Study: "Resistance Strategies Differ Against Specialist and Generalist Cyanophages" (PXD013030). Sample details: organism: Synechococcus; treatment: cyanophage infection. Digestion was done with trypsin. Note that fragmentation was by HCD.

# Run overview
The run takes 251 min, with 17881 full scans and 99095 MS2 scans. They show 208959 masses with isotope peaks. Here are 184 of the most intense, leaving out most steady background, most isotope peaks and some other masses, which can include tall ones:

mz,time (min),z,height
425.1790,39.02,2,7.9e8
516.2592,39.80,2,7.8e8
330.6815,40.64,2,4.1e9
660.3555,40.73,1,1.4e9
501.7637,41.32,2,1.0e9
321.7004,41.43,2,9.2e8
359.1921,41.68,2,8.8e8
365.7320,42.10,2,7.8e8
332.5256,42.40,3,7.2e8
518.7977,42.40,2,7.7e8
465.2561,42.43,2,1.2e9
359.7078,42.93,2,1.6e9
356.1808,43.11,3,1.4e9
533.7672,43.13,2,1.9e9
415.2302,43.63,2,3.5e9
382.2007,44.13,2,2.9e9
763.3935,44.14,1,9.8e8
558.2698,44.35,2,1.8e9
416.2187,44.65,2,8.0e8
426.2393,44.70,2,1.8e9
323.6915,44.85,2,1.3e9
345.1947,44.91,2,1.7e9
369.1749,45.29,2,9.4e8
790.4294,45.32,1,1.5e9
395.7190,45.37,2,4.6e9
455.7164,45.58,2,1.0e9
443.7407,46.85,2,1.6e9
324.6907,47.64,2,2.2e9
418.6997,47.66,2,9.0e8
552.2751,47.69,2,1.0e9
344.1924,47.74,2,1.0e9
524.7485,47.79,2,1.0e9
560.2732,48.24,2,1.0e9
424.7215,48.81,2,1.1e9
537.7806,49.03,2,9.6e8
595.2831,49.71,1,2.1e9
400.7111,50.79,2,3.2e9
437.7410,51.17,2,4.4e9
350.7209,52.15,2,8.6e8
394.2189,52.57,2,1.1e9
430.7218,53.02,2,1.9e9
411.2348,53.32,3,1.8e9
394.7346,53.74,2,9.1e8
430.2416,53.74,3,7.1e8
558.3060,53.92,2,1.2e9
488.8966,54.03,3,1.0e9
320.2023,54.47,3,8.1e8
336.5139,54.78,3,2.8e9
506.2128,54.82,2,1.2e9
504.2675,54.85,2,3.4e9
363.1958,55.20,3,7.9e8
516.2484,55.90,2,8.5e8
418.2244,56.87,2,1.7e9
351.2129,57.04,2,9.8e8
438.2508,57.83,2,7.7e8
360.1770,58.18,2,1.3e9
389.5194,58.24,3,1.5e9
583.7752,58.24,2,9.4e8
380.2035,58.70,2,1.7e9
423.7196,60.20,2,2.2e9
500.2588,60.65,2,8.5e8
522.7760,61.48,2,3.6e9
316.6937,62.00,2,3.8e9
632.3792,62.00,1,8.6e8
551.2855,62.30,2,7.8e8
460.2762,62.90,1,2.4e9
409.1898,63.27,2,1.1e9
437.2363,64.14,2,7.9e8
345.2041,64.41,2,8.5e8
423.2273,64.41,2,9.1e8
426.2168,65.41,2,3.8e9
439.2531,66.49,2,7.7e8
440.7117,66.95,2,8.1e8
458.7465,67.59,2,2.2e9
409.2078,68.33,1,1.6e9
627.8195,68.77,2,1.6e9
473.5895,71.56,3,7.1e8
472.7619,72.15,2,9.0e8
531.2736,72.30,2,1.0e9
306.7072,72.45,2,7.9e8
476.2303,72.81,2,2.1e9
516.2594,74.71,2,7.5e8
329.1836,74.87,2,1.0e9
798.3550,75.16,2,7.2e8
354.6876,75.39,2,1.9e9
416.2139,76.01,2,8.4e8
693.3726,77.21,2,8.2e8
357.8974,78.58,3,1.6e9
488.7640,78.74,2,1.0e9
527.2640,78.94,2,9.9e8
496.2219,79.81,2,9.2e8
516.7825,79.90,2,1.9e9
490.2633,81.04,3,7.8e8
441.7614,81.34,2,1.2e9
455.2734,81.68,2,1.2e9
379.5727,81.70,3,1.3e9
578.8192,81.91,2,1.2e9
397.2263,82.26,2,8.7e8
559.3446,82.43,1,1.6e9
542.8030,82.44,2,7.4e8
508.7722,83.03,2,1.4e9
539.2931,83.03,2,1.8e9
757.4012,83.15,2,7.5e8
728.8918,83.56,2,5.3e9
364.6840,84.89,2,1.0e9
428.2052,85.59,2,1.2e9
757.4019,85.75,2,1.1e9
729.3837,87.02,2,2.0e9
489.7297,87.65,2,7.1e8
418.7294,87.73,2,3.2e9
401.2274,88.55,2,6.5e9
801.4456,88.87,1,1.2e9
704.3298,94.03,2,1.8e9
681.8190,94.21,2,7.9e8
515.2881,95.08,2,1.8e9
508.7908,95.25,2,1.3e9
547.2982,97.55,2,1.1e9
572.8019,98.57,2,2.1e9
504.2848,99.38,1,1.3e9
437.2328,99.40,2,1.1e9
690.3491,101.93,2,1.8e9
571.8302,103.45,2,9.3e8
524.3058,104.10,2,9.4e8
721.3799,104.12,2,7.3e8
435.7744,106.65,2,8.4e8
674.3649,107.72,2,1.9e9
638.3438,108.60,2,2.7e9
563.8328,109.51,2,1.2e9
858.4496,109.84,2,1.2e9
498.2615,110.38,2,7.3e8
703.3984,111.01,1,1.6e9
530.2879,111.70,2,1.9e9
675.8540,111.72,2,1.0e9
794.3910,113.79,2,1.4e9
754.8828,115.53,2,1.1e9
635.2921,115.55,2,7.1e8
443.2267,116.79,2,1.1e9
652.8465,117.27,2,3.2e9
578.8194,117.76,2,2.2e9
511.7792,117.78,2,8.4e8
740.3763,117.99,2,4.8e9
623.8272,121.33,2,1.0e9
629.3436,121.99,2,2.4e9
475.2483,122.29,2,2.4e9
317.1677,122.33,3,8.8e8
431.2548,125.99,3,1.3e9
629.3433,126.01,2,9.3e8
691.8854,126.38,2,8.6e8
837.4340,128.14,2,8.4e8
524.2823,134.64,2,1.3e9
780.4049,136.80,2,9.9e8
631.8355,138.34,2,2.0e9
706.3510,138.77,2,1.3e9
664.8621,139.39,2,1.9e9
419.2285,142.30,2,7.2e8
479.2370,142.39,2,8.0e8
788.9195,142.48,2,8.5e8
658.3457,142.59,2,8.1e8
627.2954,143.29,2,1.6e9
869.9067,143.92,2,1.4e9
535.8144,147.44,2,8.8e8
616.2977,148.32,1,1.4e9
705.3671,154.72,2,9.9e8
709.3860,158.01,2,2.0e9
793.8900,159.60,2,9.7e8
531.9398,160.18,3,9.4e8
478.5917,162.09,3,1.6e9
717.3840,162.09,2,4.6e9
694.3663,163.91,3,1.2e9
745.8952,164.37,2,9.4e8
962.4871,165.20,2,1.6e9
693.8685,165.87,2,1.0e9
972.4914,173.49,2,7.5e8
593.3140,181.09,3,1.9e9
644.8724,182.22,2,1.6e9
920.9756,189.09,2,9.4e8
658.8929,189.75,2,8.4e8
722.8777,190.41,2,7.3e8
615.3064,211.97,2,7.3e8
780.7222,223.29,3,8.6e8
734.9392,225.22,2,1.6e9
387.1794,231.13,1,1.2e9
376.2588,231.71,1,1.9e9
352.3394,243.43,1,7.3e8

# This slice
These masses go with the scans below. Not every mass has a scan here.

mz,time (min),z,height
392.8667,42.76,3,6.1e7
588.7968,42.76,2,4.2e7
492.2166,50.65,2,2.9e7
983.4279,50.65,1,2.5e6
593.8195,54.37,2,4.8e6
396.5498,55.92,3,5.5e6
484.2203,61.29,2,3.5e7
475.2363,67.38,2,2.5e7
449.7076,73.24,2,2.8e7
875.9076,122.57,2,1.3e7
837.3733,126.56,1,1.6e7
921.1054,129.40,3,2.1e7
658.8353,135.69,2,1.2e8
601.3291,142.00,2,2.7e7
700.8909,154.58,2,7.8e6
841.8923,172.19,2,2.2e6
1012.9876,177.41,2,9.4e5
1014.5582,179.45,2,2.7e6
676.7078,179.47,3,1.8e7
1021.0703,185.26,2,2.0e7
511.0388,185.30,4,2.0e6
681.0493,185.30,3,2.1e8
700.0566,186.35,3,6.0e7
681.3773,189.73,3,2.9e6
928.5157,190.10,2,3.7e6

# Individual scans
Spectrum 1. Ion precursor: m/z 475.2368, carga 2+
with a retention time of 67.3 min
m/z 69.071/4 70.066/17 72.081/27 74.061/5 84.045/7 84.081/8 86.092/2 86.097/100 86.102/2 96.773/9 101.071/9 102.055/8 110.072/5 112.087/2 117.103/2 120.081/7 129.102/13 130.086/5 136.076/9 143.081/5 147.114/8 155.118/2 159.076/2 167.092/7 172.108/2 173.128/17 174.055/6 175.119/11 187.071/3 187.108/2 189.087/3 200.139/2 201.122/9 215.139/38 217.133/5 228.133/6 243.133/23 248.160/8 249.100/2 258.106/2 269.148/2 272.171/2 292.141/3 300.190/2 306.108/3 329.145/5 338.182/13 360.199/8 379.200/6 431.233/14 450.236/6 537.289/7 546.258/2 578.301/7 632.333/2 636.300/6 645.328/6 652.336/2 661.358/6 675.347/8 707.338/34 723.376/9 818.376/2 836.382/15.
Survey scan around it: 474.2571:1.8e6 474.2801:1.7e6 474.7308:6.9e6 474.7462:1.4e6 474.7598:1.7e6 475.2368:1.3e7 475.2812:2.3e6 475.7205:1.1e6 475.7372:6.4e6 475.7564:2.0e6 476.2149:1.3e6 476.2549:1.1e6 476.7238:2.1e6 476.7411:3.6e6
Likeliest peptide: IEAADAMTK
Estimated confidence: high
Matched peaks: {"y_1": 147.11, "y_2": 248.16, "y_3": 379.20, "y_4": 450.24, "y_6": 636.30, "y_7": 707.34, "y_8": 836.38, "b_2": 243.13, "y_1-H2O": 129.10, "y_1-NH3": 130.09, "y_8-H2O": 818.38, "a_2": 215.14, "int AA": 143.08, "int AD-CO": 159.08, "int AD": 187.07, "int AAD": 258.11, "int AADA": 329.15, "T immonium": 74.06, "E-H2O immonium": 84.05, "K-NH3 immonium": 84.08, "L/I immonium": 86.10, "E immonium": 102.06}

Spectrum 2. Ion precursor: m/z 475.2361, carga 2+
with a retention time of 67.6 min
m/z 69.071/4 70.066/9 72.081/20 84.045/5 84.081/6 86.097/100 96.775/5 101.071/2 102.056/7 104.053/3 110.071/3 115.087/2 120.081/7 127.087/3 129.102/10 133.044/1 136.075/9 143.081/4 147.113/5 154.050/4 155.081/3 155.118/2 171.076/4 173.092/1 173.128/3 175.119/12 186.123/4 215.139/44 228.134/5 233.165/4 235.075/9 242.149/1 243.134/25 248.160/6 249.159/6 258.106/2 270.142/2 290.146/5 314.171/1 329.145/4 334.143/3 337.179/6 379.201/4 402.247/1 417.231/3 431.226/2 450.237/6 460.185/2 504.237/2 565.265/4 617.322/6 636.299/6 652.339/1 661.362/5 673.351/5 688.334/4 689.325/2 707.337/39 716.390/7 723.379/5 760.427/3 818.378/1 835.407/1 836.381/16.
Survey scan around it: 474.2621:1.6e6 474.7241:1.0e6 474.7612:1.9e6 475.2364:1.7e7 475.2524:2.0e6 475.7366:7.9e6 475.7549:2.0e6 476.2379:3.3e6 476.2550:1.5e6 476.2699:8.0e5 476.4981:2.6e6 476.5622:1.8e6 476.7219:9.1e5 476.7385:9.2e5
Same precursor as scan 1 and at about the same time. Recurring here: that scan's b_2, y_1, y_2, y_3, y_4, y_6, y_7 and y_8.
Likeliest peptide: IEAADAMTK
Estimated confidence: high
Matched peaks: {"y_1": 147.11, "y_2": 248.16, "y_3": 379.20, "y_4": 450.24, "y_5": 565.27, "y_6": 636.30, "y_7": 707.34, "y_8": 836.38, "b_2": 243.13, "b_3": 314.17, "y_1-H2O": 129.10, "y_7-H2O": 689.33, "y_8-H2O": 818.38, "a_2": 215.14, "int AA-CO": 115.09, "int AA": 143.08, "int AAD": 258.11, "int AADA": 329.15, "E-H2O immonium": 84.05, "K-NH3 immonium": 84.08, "L/I immonium": 86.10, "E immonium": 102.06, "M immonium": 104.05}

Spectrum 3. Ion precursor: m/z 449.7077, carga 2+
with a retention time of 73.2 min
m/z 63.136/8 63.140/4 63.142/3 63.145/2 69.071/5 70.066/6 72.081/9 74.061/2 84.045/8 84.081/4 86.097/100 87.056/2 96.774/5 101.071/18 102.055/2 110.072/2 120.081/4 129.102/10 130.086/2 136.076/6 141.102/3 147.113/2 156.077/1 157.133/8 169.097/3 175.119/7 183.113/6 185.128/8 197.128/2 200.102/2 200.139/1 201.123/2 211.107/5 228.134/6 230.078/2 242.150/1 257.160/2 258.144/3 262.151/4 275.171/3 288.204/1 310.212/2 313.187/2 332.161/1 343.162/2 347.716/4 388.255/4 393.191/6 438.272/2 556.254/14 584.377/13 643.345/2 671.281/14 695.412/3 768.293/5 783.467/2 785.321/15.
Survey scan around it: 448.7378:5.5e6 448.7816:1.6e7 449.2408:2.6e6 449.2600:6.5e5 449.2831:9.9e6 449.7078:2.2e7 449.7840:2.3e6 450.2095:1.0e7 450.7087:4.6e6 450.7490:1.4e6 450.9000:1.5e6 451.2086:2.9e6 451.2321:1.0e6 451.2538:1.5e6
Likeliest peptide: INDYMSR
Estimated confidence: high
Matched peaks: {"y_1": 175.12, "y_2": 262.15, "y_3": 393.19, "y_4": 556.25, "y_5": 671.28, "y_6": 785.32, "b_2": 228.13, "b_3": 343.16, "y_6-NH3": 768.29, "b_2-NH3": 211.11, "a_2": 200.14, "int ND": 230.08, "L/I immonium": 86.10, "N immonium": 87.06, "Y immonium": 136.08}

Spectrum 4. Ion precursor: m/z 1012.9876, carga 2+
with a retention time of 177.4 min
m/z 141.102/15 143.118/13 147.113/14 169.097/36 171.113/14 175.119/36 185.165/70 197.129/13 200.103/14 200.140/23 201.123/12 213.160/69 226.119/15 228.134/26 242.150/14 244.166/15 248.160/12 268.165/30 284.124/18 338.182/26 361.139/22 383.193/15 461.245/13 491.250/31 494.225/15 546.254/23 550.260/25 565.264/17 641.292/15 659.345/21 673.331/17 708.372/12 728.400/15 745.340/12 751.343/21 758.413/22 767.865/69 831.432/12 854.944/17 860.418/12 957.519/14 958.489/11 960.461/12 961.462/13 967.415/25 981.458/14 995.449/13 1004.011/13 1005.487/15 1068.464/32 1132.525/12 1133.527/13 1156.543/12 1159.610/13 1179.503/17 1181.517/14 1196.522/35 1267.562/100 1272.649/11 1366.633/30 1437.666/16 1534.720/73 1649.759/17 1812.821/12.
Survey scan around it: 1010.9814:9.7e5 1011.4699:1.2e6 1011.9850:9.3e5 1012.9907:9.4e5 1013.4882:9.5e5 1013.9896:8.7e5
Likeliest peptide: LVYDPAVAQTSEWADMTK
Estimated confidence: high
Matched peaks: {"y_1": 147.11, "y_2": 248.16, "y_4": 494.23, "y_5": 565.26, "y_6": 751.34, "y_8": 967.42, "y_9": 1068.46, "y_10": 1196.52, "y_11": 1267.56, "y_12": 1366.63, "y_13": 1437.67, "y_14": 1534.72, "y_14^2": 767.87, "y_15": 1649.76, "y_16": 1812.82, "b_2": 213.16, "b_4": 491.25, "b_6": 659.35, "b_7": 758.41, "b_9": 957.52, "y_10-NH3": 1179.50, "a_2": 185.17, "int PA-CO": 141.10, "int AV-CO": 143.12, "int PA": 169.10, "int AV": 171.11, "int AQ": 200.10, "int AVA": 242.15, "int PAV": 268.17, "int DPA": 284.12, "int DPAV": 383.19}

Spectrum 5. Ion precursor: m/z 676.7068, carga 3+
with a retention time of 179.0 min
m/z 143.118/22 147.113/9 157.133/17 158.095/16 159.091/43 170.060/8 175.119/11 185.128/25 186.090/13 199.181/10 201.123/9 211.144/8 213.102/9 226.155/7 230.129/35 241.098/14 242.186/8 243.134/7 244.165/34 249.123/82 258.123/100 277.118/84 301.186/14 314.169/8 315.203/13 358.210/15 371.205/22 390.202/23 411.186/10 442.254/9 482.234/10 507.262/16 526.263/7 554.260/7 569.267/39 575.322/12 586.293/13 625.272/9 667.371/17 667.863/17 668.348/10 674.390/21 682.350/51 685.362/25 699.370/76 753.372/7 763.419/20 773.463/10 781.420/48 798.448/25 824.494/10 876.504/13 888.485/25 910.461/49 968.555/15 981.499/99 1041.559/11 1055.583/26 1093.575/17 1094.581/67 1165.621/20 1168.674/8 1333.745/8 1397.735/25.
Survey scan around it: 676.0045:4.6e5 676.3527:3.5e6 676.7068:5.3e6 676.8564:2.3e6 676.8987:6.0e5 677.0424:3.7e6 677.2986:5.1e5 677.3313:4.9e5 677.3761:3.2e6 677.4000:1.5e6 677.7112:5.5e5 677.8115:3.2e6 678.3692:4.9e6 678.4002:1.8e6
Likeliest peptide: FELIKPPTDVDVVM[Oxidation]IAPK
Estimated confidence: high
Matched peaks: {"y_1": 147.11, "y_2": 244.17, "y_3": 315.20, "y_5": 575.32, "y_6": 674.39, "y_7": 773.46, "y_8": 888.49, "y_13": 1397.74, "y_13^2": 699.37, "y_14^2": 763.42, "y_16^2": 876.50, "b_2": 277.12, "b_3": 390.20, "b_9": 1041.56, "y_2-H2O": 226.16, "y_13-CH4SO": 1333.75, "y_13-CH4SO^2": 667.37, "a_2": 249.12, "int VDV": 314.17, "int PPTD": 411.19}
Probably mixed in: ALLSGLLVDQAPR (2+), giving y_1 175.12, b_2 185.13, y_5 586.29, y_6 685.36, y_7 798.45, y_9 968.56, y_10 1055.58, y_11 1168.67

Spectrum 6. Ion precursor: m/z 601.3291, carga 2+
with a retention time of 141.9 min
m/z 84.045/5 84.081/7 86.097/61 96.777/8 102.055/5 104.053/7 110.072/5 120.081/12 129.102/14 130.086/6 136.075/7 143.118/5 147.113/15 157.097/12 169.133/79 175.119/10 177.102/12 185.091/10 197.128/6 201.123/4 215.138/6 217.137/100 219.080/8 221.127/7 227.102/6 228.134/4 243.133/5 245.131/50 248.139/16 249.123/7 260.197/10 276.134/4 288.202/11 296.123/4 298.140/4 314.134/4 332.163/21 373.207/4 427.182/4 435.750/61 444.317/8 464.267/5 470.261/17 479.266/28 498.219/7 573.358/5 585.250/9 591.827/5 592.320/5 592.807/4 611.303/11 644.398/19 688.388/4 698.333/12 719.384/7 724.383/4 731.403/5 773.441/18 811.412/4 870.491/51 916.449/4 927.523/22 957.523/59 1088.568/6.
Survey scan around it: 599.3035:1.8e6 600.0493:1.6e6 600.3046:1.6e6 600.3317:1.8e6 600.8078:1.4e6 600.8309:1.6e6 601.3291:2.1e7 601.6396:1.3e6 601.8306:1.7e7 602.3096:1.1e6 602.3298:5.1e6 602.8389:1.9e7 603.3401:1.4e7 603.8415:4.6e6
Likeliest peptide: LMSPEAEAILK
Estimated confidence: high
Matched peaks: {"y_1": 147.11, "y_2": 260.20, "y_4": 444.32, "y_5": 573.36, "y_6": 644.40, "y_7": 773.44, "y_8": 870.49, "y_8^2": 435.75, "y_9": 957.52, "y_9^2": 479.27, "y_10": 1088.57, "b_2": 245.13, "b_3": 332.16, "y_1-H2O": 129.10, "y_1-NH3": 130.09, "y_9-H2O^2": 470.26, "a_2": 217.14, "precursor-H2O^2": 592.32, "int SP-CO": 157.10, "int SP": 185.09, "int MS": 219.08, "int PE": 227.10, "int SPE-H2O": 296.12, "int PEA": 298.14, "int SPE": 314.13, "int PEAE": 427.18, "int PEAEA": 498.22, "int PEAEAI": 611.30, "E-H2O immonium": 84.05, "K-NH3 immonium": 84.08, "L/I immonium": 86.10, "E immonium": 102.06, "M immonium": 104.05}

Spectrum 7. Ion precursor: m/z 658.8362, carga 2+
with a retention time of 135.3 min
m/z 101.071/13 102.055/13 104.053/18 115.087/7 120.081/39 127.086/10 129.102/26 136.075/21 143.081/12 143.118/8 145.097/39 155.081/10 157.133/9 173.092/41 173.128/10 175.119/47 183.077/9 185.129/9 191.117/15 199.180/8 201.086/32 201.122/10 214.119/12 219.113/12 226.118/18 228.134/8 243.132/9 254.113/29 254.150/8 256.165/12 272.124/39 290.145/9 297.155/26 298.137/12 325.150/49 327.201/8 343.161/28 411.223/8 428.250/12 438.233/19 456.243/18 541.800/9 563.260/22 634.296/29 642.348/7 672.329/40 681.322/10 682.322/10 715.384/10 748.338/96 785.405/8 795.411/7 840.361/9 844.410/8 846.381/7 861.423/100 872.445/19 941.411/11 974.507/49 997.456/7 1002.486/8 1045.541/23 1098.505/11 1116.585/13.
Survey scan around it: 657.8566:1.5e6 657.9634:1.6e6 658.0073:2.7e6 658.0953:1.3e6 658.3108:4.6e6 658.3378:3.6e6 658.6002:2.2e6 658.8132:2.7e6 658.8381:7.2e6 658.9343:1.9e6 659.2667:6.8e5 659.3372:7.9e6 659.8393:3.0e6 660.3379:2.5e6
Likeliest peptide: EAAALLNAC[Carbamidomethyl]LDR
Estimated confidence: high
Matched peaks: {"y_1": 175.12, "y_2": 290.15, "y_4": 563.26, "y_5": 634.30, "y_6": 748.34, "y_7": 861.42, "y_8": 974.51, "y_9": 1045.54, "y_10": 1116.59, "b_2": 201.09, "b_3": 272.12, "b_4": 343.16, "b_5": 456.24, "b_2-H2O": 183.08, "b_3-H2O": 254.11, "b_4-H2O": 325.15, "b_5-H2O": 438.23, "a_1": 102.06, "a_2": 173.09, "a_5": 428.25, "int AA-CO": 115.09, "int AA": 143.08, "int AL-CO": 157.13, "int AL": 185.13, "int AAA": 214.12, "int LN": 228.13, "int AAL": 256.17, "int AAAL": 327.20}

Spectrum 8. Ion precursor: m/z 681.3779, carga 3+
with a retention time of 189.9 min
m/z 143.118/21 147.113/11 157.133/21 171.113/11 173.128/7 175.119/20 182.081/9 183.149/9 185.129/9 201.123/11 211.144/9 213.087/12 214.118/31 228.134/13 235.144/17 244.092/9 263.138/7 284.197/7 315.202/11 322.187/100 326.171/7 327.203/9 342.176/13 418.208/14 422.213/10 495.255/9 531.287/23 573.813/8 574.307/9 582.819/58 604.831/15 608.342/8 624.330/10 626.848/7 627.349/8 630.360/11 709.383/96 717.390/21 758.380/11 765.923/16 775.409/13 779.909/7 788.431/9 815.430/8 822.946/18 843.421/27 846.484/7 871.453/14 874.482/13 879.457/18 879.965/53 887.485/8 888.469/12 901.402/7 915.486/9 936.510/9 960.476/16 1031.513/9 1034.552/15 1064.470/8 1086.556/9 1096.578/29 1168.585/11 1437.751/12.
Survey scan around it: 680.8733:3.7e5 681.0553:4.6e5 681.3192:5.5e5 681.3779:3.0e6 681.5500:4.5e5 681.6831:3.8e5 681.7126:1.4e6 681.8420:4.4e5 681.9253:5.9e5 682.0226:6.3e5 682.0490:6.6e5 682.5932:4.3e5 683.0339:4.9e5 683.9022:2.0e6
Likeliest peptide: GLINNLPLYRPGISPN[Deamidated]FR
Estimated confidence: fairly high
Matched peaks: {"y_1": 175.12, "y_2": 322.19, "y_12^2": 709.38, "y_13^2": 765.92, "y_14^2": 822.95, "y_15^2": 879.97, "y_16^2": 936.51, "b_2": 171.11, "b_3": 284.20, "y_15-NH3^2": 871.45, "b_5-NH3": 495.26, "b_6-NH3": 608.34, "a_2": 143.12, "int INN": 342.18}

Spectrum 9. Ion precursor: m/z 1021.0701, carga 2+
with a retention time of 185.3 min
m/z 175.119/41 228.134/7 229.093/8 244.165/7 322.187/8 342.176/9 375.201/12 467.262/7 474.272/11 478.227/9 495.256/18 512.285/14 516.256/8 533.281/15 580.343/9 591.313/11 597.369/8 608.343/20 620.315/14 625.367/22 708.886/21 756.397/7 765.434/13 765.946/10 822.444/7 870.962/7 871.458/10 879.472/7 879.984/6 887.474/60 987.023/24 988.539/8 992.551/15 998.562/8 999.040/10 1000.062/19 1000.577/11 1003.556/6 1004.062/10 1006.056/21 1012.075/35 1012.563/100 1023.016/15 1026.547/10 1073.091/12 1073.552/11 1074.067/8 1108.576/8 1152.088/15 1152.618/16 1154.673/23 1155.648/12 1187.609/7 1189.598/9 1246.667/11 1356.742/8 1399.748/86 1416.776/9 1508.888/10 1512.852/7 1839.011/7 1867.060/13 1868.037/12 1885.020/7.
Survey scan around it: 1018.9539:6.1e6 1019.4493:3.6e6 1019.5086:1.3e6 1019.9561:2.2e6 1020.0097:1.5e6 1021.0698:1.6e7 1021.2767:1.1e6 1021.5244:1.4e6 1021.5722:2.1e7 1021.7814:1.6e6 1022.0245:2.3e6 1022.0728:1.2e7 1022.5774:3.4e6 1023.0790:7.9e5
Compared with scan 8, this peptide measures about 0.99 Da lighter. Shared peaks include scan 8's y_1 and y_2. Moved by the same mass, divided by the ion's charge: scan 8's y_12^2 to 708.89, y_13^2 to 765.43, y_14^2 to 822.44, y_15^2 to 879.47.
Likeliest peptide: GLINNLPLYRPGISPNFR
Estimated confidence: high
Matched peaks: {"y_1": 175.12, "y_2": 322.19, "y_4": 533.28, "y_5": 620.32, "y_8": 887.47, "y_12": 1416.78, "y_12^2": 708.89, "y_13^2": 765.43, "y_14^2": 822.44, "y_15^2": 879.47, "y_17^2": 992.55, "b_5": 512.29, "b_6": 625.37, "b_9": 998.56, "b_10": 1154.67, "b_14": 1508.89, "y_4-NH3": 516.26, "y_9-NH3": 1026.55, "y_10-NH3": 1189.60, "y_12-NH3": 1399.75, "y_13-NH3": 1512.85, "y_15-NH3^2": 870.96, "b_5-NH3": 495.26, "b_6-NH3": 608.34, "a_6": 597.37, "precursor-H2O^2": 1012.08, "precursor-NH3^2": 1012.56, "int IN": 228.13, "int NN": 229.09, "int INN": 342.18, "y_15-NH3^2 M+1": 871.46}

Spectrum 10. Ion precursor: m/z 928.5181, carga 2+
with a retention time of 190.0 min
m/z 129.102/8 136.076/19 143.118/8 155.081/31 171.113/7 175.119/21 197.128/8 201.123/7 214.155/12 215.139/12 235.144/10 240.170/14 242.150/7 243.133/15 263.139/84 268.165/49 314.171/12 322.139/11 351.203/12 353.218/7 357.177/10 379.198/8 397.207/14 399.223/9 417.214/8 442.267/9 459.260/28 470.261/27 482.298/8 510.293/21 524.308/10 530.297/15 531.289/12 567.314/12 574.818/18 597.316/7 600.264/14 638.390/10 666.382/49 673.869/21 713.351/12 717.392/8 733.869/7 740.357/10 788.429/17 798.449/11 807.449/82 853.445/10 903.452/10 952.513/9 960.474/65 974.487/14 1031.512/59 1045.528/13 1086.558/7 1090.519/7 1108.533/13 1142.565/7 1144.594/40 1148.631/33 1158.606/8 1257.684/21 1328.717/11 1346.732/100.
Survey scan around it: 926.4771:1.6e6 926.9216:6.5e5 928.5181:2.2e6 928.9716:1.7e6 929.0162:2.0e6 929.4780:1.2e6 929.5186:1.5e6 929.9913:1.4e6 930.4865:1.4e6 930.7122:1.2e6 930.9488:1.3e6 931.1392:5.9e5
Likeliest peptide: IEPGLPTPVVITVYSDR
Estimated confidence: fairly high
Matched peaks: {"y_1": 175.12, "y_6": 740.36, "y_7": 853.45, "y_8": 952.51, "y_10": 1148.63, "y_10^2": 574.82, "y_12": 1346.73, "y_12^2": 673.87, "y_15^2": 807.45, "b_2": 243.13, "b_4": 397.21, "b_5": 510.29, "y_12-H2O": 1328.72, "y_15-H2O^2": 798.45, "b_4-H2O": 379.20, "a_2": 215.14, "a_5": 482.30, "int PGL": 268.17, "Y immonium": 136.08}

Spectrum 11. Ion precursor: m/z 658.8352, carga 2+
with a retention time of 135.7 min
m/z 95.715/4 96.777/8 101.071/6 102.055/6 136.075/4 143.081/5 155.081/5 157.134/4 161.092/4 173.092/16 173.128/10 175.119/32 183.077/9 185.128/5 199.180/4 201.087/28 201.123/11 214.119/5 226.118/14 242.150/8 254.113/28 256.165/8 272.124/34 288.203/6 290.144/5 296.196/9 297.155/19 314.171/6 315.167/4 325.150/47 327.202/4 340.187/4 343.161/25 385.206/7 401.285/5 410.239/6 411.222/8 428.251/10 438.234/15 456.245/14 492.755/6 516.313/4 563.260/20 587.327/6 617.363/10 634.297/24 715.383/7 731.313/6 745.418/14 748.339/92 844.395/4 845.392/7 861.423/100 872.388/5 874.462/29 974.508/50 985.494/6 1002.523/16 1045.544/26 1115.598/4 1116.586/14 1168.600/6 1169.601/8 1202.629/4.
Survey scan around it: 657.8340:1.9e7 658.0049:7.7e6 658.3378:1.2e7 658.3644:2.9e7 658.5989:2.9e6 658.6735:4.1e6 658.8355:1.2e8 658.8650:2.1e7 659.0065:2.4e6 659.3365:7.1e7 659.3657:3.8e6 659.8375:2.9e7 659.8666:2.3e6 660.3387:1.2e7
The same precursor as scan 7 and at about the same time. The peaks in common include that scan's y_2, y_4, y_5, y_6, y_7, y_8, y_9 and y_10.
Likeliest peptide: EAAALLNAC[Carbamidomethyl]LDR
Estimated confidence: high
Matched peaks: {"y_1": 175.12, "y_2": 290.14, "y_4": 563.26, "y_5": 634.30, "y_6": 748.34, "y_7": 861.42, "y_8": 974.51, "y_9": 1045.54, "y_10": 1116.59, "b_2": 201.09, "b_3": 272.12, "b_4": 343.16, "b_5": 456.25, "y_6-NH3": 731.31, "y_7-NH3": 844.40, "y_11-H2O": 1169.60, "b_2-H2O": 183.08, "b_3-H2O": 254.11, "b_4-H2O": 325.15, "b_5-H2O": 438.23, "a_1": 102.06, "a_2": 173.09, "a_4": 315.17, "a_5": 428.25, "int AA": 143.08, "int AL-CO": 157.13, "int AL": 185.13, "int AAA": 214.12, "int AAL": 256.17, "int AAAL": 327.20}

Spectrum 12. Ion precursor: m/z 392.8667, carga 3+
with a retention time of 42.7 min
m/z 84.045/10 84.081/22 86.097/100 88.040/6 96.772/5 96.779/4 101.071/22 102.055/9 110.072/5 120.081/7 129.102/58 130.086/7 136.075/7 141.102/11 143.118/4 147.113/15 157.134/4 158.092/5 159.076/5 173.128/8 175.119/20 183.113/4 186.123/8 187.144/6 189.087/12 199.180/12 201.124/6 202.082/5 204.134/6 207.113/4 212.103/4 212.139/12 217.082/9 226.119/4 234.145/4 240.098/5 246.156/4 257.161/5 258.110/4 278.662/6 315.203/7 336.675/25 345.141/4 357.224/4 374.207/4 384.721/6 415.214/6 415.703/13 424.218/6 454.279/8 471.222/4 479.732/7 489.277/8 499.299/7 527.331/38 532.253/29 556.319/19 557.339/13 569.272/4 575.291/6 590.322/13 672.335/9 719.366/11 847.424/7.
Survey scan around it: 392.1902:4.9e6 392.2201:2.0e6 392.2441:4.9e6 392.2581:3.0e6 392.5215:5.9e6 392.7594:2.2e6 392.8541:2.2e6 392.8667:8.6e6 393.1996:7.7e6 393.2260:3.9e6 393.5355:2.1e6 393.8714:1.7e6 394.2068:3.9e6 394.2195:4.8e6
Likeliest peptide: LSEQETGERK
Estimated confidence: high
Matched peaks: {"y_1": 147.11, "y_4": 489.28, "y_5": 590.32, "y_6": 719.37, "y_7": 847.42, "y_7^2": 424.22, "y_9^2": 532.25, "b_2": 201.12, "y_1-H2O": 129.10, "y_1-NH3": 130.09, "y_7-H2O^2": 415.21, "y_7-NH3^2": 415.70, "y_8-H2O^2": 479.73, "b_2-H2O": 183.11, "a_2": 173.13, "int SEQ": 345.14, "E-H2O immonium": 84.05, "K-NH3 immonium": 84.08, "L/I immonium": 86.10, "Q immonium": 101.07, "E immonium": 102.06}

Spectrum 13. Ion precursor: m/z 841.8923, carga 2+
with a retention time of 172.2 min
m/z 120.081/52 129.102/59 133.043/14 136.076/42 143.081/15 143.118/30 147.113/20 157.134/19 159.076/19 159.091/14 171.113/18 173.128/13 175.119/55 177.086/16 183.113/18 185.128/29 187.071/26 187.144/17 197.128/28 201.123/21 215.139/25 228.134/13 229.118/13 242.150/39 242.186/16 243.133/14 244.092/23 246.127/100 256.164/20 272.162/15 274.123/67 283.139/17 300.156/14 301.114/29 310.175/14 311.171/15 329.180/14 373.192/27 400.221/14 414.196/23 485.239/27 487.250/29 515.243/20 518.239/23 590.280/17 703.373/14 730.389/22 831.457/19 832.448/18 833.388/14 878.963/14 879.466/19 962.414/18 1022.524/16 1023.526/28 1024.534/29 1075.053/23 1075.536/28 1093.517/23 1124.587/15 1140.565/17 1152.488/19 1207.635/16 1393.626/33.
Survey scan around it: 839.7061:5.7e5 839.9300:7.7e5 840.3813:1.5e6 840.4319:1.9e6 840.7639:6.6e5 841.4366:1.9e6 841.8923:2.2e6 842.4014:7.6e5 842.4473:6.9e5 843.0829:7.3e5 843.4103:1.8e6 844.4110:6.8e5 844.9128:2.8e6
Likeliest peptide: AAVSADSSGSFIGGGELAS
Estimated confidence: high
Matched peaks: {"y_2": 177.09, "y_7": 590.28, "y_8": 703.37, "b_2": 143.08, "b_3": 242.15, "b_4": 329.18, "b_5": 400.22, "b_6": 515.24, "b_12": 1093.52, "b_16": 1393.63, "y_2-H2O": 159.08, "y_3-H2O": 272.16, "b_4-H2O": 311.17, "b_11-H2O": 962.41, "a_6": 487.25, "precursor-NH3^2": 833.39, "int IGG": 228.13, "int GGE": 244.09, "int GEL": 300.16, "int GGGE": 301.11, "F immonium": 120.08}

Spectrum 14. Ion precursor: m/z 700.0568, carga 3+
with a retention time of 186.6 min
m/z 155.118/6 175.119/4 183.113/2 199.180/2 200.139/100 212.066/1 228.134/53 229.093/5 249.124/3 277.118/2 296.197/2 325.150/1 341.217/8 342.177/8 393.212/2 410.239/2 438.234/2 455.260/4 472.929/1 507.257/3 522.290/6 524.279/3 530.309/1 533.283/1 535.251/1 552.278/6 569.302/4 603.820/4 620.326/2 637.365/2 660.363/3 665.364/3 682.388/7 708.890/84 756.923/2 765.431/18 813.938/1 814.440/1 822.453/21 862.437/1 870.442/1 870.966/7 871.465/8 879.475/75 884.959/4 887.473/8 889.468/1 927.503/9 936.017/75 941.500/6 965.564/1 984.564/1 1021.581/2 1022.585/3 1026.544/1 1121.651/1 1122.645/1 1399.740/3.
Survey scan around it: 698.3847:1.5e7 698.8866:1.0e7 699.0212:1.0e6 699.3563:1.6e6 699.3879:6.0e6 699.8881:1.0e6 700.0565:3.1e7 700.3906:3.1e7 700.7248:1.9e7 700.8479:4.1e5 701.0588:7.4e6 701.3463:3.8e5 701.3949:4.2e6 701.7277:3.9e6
Relative to scan 9, the neutral mass is about 57.02 Da heavier. Shared peaks include that scan's y_1, y_4, y_8, y_12^2, y_13^2, y_14^2 and y_15^2. Shifted by that mass: that scan's b_5 to 569.30, b_6 to 682.39.
Likeliest peptide: [Carbamidomethyl]-GLINNLPLYRPGISPNFR
Estimated confidence: low
Matched peaks: {"y_1": 175.12, "y_4": 533.28, "y_8": 887.47, "y_9^2": 522.29, "y_10^2": 603.82, "y_11^2": 660.36, "y_12^2": 708.89, "y_13^2": 765.43, "y_14^2": 822.45, "y_15^2": 879.48, "y_16^2": 936.02, "b_2": 228.13, "b_3": 341.22, "b_4": 455.26, "b_5": 569.30, "b_6": 682.39, "y_8-NH3": 870.44, "y_9-NH3": 1026.54, "y_12-NH3": 1399.74, "y_13-NH3^2": 756.92, "y_14-NH3^2": 813.94, "y_15-NH3^2": 870.97, "y_16-NH3^2": 927.50, "b_4-NH3": 438.23, "b_5-NH3": 552.28, "b_6-NH3": 665.36, "a_2": 200.14, "int NN": 229.09, "int INN": 342.18, "int PLYR": 530.31, "y_14-NH3^2 M+1": 814.44, "y_15-NH3^2 M+1": 871.47}

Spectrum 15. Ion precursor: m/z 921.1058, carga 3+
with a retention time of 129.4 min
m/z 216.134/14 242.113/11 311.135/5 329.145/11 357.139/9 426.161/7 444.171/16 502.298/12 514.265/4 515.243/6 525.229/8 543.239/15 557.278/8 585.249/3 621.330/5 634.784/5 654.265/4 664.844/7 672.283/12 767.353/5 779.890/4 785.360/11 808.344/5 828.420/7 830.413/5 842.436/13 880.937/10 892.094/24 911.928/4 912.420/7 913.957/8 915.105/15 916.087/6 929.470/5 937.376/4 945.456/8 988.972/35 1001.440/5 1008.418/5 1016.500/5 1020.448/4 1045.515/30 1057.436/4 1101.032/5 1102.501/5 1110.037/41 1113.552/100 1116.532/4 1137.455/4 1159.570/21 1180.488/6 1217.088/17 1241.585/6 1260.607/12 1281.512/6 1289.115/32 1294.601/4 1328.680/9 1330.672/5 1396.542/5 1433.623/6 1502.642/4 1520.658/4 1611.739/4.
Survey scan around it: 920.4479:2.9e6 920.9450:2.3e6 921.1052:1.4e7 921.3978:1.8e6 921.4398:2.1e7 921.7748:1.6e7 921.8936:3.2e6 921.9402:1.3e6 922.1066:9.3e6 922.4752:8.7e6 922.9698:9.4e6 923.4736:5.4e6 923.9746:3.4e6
Likeliest peptide: SPGSDVELSETTTESKPSSPQDLVDR
Estimated confidence: high
Matched peaks: {"y_4": 502.30, "y_7": 842.44, "y_8": 929.47, "y_9": 1016.50, "y_10": 1113.55, "y_10^2": 557.28, "y_11^2": 621.33, "y_12": 1328.68, "y_12^2": 664.84, "y_14^2": 779.89, "y_15^2": 830.41, "y_16^2": 880.94, "y_17^2": 945.46, "y_18^2": 988.97, "y_19^2": 1045.52, "y_20^2": 1110.04, "y_21^2": 1159.57, "y_22^2": 1217.09, "y_23^2": 1260.61, "y_24^2": 1289.12, "y_25^3": 892.09, "b_3": 242.11, "b_4": 329.15, "b_5": 444.17, "b_6": 543.24, "b_7": 672.28, "b_8": 785.36, "b_10": 1001.44, "b_14": 1433.62, "b_15": 1520.66, "y_20-H2O^2": 1101.03, "b_4-H2O": 311.14, "b_5-H2O": 426.16, "b_6-H2O": 525.23, "b_8-H2O": 767.35, "b_15-H2O": 1502.64, "a_6": 515.24, "precursor-H2O^3": 915.11, "int SK": 216.13, "int PGSD": 357.14, "int PGSDVE": 585.25}

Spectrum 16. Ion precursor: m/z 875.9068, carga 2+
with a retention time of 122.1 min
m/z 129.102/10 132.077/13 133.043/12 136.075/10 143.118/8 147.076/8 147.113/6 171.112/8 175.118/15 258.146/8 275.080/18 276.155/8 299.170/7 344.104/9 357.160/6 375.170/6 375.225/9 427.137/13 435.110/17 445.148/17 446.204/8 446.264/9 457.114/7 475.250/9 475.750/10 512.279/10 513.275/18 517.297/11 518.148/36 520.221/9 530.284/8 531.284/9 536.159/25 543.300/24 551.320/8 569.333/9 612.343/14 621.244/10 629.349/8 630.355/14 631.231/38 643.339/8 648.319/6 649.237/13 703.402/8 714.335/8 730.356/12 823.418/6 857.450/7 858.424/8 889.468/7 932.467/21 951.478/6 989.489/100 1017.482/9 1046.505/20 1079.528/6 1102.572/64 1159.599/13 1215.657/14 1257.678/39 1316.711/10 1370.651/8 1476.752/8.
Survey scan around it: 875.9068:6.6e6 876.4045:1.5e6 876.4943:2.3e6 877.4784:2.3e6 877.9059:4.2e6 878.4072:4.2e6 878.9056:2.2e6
Likeliest peptide: [Carbamidomethyl]-GC[Carbamidomethyl]C[Carbamidomethyl]TIIGGGDSVAAVEK
Estimated confidence: fairly high
Matched peaks: {"y_1": 147.11, "y_2": 276.16, "y_3": 375.23, "y_4": 446.26, "y_5": 517.30, "y_7": 703.40, "y_10": 932.47, "y_11": 989.49, "y_12": 1102.57, "y_13": 1215.66, "y_14": 1316.71, "y_15": 1476.75, "b_2": 275.08, "b_3": 435.11, "b_4": 536.16, "b_5": 649.24, "y_1-H2O": 129.10, "y_2-H2O": 258.15, "y_9-NH3": 858.42, "y_15-NH3^2": 730.36, "b_4-H2O": 518.15, "b_5-H2O": 631.23, "a_5": 621.24, "int IG-CO": 143.12, "int IG": 171.11, "int C[Carbamidomethyl]TI-H2O": 357.16, "int C[Carbamidomethyl]TI": 375.17, "C(cam) immonium": 133.04}

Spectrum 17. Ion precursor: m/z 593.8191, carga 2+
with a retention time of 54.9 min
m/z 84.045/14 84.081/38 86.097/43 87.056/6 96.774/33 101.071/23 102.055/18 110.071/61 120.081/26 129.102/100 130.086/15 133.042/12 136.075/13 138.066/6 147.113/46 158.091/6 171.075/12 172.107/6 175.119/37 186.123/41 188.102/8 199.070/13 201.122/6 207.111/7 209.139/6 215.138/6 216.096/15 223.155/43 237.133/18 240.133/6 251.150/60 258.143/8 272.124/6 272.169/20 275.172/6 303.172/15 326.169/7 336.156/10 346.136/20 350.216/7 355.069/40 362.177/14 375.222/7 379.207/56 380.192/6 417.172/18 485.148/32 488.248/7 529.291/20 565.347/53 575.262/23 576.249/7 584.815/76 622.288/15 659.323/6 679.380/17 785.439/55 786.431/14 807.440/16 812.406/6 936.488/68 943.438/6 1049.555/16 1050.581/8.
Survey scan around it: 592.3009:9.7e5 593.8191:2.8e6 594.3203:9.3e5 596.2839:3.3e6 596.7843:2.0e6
Likeliest peptide: HLEQNPPPVR
Estimated confidence: high
Matched peaks: {"y_1": 175.12, "y_5": 565.35, "y_6": 679.38, "y_7": 807.44, "y_8": 936.49, "y_9": 1049.56, "b_2": 251.15, "b_3": 380.19, "b_5": 622.29, "y_1-NH3": 158.09, "b_3-H2O": 362.18, "a_2": 223.16, "precursor-H2O^2": 584.82, "E-H2O immonium": 84.05, "L/I immonium": 86.10, "N immonium": 87.06, "Q immonium": 101.07, "E immonium": 102.06, "H immonium": 110.07}

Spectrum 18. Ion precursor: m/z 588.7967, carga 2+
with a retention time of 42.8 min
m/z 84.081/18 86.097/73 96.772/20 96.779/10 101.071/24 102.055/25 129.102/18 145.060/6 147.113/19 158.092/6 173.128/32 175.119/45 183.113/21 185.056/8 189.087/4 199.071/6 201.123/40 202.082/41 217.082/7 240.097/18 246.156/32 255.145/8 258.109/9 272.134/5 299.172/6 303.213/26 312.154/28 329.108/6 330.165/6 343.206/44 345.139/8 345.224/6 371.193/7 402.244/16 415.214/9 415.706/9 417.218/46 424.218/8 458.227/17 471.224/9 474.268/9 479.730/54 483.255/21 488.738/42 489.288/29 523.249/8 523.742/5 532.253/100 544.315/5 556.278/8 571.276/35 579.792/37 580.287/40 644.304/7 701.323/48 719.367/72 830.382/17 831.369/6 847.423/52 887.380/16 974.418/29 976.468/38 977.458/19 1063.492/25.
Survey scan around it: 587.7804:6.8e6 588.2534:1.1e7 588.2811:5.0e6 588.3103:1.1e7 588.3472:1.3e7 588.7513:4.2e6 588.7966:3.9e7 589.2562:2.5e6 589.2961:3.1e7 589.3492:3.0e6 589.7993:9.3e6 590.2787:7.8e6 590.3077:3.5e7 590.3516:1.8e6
The same neutral mass as scan 12, at another charge and at about the same time. Shared peaks include that scan's b_2, y_1, y_6, y_7, y_7^2 and y_9^2.
Likeliest peptide: LSEQETGERK
Estimated confidence: high
Matched peaks: {"y_1": 147.11, "y_2": 303.21, "y_6": 719.37, "y_7": 847.42, "y_7^2": 424.22, "y_8": 976.47, "y_8^2": 488.74, "y_9": 1063.49, "y_9^2": 532.25, "b_2": 201.12, "b_3": 330.17, "b_4": 458.23, "y_1-H2O": 129.10, "y_7-H2O^2": 415.21, "y_7-NH3^2": 415.71, "y_8-H2O^2": 479.73, "y_9-H2O^2": 523.25, "y_9-NH3^2": 523.74, "b_2-H2O": 183.11, "b_3-H2O": 312.15, "a_2": 173.13, "precursor-H2O^2": 579.79, "precursor-NH3^2": 580.29, "int SE-CO": 189.09, "int SE-H2O": 199.07, "int SE": 217.08, "int EQ-H2O": 240.10, "int EQ": 258.11, "int SEQ": 345.14, "K-NH3 immonium": 84.08, "L/I immonium": 86.10, "Q immonium": 101.07, "E immonium": 102.06}
Probably mixed in: SNSGEGGEDPAR (2+), giving y_1 175.12, b_2 202.08, y_2 246.16, y_3 343.21, y_7 701.32, y_9 887.38, y_10 974.42

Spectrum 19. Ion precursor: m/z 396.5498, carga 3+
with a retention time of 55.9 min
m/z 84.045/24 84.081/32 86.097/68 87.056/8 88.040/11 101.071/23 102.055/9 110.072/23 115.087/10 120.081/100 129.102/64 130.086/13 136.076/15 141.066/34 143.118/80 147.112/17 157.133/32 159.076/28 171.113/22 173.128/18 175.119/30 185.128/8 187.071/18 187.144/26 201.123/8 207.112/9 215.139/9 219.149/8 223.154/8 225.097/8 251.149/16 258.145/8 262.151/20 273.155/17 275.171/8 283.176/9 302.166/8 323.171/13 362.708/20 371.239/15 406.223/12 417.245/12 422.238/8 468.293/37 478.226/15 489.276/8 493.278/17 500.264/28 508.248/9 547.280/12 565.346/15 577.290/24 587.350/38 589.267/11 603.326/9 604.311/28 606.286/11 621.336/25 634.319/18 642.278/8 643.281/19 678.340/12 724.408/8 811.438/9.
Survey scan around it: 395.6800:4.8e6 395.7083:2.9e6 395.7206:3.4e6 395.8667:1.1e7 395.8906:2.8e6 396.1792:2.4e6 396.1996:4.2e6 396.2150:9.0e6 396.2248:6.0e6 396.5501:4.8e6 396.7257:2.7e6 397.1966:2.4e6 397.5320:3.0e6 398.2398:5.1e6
Likeliest peptide: HLEQNPPPVR as its M+1 isotope
Estimated confidence: fairly high
Matched peaks: {"y_1": 175.12, "y_3": 371.24, "y_4": 468.29, "y_5": 565.35, "y_5^2": 283.18, "b_2": 251.15, "b_4": 508.25, "a_2": 223.15, "E-H2O immonium": 84.05, "L/I immonium": 86.10, "N immonium": 87.06, "Q immonium": 101.07, "E immonium": 102.06, "H immonium": 110.07}

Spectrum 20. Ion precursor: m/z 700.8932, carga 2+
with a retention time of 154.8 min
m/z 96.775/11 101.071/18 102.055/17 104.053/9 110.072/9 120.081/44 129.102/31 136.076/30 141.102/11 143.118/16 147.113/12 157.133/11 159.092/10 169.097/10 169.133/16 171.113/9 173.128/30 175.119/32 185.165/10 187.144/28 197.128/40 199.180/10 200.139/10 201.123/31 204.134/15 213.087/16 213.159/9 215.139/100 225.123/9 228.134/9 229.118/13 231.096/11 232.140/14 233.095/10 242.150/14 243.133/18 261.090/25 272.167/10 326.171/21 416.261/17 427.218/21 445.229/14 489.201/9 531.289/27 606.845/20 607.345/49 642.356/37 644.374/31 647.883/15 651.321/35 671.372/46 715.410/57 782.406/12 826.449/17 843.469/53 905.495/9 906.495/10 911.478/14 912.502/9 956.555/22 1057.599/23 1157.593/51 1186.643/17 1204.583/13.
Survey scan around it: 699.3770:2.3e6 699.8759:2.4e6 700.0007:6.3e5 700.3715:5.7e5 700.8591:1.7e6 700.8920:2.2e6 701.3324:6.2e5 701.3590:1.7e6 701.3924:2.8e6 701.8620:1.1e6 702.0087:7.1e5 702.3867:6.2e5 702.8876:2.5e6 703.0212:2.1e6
Likeliest peptide: LTETLQAIDLAGR
Estimated confidence: high
Matched peaks: {"y_1": 175.12, "y_2": 232.14, "y_4": 416.26, "y_5": 531.29, "y_6": 644.37, "y_7": 715.41, "y_8": 843.47, "y_9": 956.56, "y_10": 1057.60, "y_11": 1186.64, "b_2": 215.14, "b_4": 445.23, "y_8-NH3": 826.45, "b_2-H2O": 197.13, "b_3-H2O": 326.17, "b_4-H2O": 427.22, "a_2": 187.14, "int LAG": 242.15, "Q immonium": 101.07, "E immonium": 102.06}

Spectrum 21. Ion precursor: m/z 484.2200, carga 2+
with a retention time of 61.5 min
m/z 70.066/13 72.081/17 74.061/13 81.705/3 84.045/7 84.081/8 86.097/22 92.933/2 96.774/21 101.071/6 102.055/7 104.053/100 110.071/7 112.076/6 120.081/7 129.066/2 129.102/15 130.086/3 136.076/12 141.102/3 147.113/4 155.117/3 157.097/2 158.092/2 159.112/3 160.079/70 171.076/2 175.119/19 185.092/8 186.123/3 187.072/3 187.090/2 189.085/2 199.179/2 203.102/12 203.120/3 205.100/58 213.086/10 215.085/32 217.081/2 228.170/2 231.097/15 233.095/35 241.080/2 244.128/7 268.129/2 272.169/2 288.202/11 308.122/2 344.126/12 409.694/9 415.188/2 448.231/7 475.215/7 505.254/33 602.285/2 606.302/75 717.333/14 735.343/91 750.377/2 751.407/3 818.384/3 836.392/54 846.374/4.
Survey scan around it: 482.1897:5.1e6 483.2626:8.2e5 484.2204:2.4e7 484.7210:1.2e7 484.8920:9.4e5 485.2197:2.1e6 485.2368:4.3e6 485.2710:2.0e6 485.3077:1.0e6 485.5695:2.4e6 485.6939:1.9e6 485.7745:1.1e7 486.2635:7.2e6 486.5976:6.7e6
Likeliest peptide: MTETGC[Carbamidomethyl]LR
Estimated confidence: high
Matched peaks: {"y_1": 175.12, "y_2": 288.20, "y_3": 448.23, "y_4": 505.25, "y_5": 606.30, "y_6": 735.34, "y_7": 836.39, "b_2": 233.10, "y_1-NH3": 158.09, "y_6-H2O": 717.33, "y_7-H2O": 818.38, "y_7-H2O^2": 409.69, "b_2-H2O": 215.09, "b_3-H2O": 344.13, "a_2": 205.10, "precursor-H2O^2": 475.22, "int TE-CO": 203.10, "int TE-H2O": 213.09, "int TE": 231.10, "T immonium": 74.06, "E-H2O immonium": 84.05, "L/I immonium": 86.10, "E immonium": 102.06, "M immonium": 104.05}

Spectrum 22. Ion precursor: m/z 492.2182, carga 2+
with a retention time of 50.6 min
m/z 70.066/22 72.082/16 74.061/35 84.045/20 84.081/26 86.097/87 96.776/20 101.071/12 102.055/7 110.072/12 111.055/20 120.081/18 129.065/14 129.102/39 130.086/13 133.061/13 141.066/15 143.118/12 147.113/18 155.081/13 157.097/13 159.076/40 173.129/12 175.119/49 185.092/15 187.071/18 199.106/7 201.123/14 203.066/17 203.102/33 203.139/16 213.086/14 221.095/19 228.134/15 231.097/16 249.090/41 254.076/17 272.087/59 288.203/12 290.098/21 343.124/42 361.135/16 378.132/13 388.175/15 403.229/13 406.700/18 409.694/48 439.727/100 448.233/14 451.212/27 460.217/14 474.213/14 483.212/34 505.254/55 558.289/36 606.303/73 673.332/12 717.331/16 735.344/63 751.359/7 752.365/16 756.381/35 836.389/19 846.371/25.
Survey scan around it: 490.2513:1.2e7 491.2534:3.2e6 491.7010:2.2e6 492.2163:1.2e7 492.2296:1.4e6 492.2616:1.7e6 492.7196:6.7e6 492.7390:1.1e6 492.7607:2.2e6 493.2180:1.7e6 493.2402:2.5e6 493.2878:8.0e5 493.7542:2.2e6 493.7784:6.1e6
Compared with scan 21, this peptide measures about 16.00 Da heavier. Shared peaks include scan 21's y_1, y_2, y_3, y_4, y_5, y_6 and y_7. Moved by the same mass: scan 21's b_2 to 249.09.
Likeliest peptide: M[Oxidation]TETGC[Carbamidomethyl]LR
Estimated confidence: high
Matched peaks: {"y_1": 175.12, "y_2": 288.20, "y_3": 448.23, "y_4": 505.25, "y_5": 606.30, "y_6": 735.34, "y_7": 836.39, "b_2": 249.09, "b_3": 378.13, "y_6-H2O": 717.33, "y_7-H2O^2": 409.69, "b_2-CH4SO": 185.09, "a_2": 221.10, "precursor-CH4SO^2": 460.22, "precursor-H2O^2": 483.21, "T immonium": 74.06, "E-H2O immonium": 84.05, "L/I immonium": 86.10, "E immonium": 102.06}

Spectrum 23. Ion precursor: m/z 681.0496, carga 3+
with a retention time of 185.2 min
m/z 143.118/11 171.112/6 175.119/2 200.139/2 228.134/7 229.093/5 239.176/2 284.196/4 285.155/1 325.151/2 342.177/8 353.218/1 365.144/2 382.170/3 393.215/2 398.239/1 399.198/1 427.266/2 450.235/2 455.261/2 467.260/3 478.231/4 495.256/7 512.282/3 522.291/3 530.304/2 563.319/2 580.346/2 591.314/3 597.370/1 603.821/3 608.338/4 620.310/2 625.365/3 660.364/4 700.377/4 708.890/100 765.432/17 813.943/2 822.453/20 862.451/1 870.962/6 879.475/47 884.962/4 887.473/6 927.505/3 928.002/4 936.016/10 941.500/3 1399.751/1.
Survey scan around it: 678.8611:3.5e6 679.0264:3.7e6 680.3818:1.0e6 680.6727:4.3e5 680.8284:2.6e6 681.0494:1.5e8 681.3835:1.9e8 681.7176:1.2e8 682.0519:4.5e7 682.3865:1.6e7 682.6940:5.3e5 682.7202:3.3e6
Same neutral mass as scan 9, at another charge and at about the same time. Shared peaks include scan 9's b_6, y_1, y_5, y_8, y_12^2, y_13^2, y_14^2 and y_15^2.
Likeliest peptide: GLINNLPLYRPGISPNFR
Estimated confidence: high
Matched peaks: {"y_1": 175.12, "y_5": 620.31, "y_8": 887.47, "y_9^2": 522.29, "y_10^2": 603.82, "y_11^2": 660.36, "y_12^2": 708.89, "y_13^2": 765.43, "y_14^2": 822.45, "y_15^2": 879.48, "y_16^2": 936.02, "b_2": 171.11, "b_3": 284.20, "b_4": 398.24, "b_5": 512.28, "b_6": 625.37, "y_12-NH3": 1399.75, "y_12-NH3^2": 700.38, "y_14-NH3^2": 813.94, "y_15-NH3^2": 870.96, "y_16-NH3^2": 927.51, "b_5-NH3": 495.26, "b_6-NH3": 608.34, "a_2": 143.12, "a_6": 597.37, "int IN-CO": 200.14, "int IN": 228.13, "int NN": 229.09, "int INN": 342.18, "int LINN": 455.26, "int PLYR": 530.30, "y_16-NH3^2 M+1": 928.00}

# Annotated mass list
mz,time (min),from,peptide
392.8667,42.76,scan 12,LSEQETGERK
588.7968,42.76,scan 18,LSEQETGERK
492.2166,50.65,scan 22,M[Oxidation]TETGC[Carbamidomethyl]LR
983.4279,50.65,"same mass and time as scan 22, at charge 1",M[Oxidation]TETGC[Carbamidomethyl]LR
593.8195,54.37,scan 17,HLEQNPPPVR
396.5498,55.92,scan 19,HLEQNPPPVR as its M+1 isotope
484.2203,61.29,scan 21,MTETGC[Carbamidomethyl]LR
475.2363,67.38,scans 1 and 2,IEAADAMTK
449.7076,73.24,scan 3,INDYMSR
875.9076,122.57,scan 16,[Carbamidomethyl]-GC[Carbamidomethyl]C[Carbamidomethyl]TIIGGGDSVAAVEK
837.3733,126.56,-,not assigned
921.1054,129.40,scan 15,SPGSDVELSETTTESKPSSPQDLVDR
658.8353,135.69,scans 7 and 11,EAAALLNAC[Carbamidomethyl]LDR
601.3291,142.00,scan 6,LMSPEAEAILK
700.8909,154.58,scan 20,LTETLQAIDLAGR
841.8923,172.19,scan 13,AAVSADSSGSFIGGGELAS
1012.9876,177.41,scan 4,LVYDPAVAQTSEWADMTK
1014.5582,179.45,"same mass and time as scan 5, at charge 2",FELIKPPTDVDVVM[Oxidation]IAPK
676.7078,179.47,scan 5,FELIKPPTDVDVVM[Oxidation]IAPK
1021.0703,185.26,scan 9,GLINNLPLYRPGISPNFR
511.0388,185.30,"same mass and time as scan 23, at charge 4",GLINNLPLYRPGISPNFR
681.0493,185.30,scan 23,GLINNLPLYRPGISPNFR
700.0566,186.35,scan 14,[Carbamidomethyl]-GLINNLPLYRPGISPNFR (uncertain)
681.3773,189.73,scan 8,GLINNLPLYRPGISPN[Deamidated]FR
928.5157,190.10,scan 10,IEPGLPTPVVITVYSDR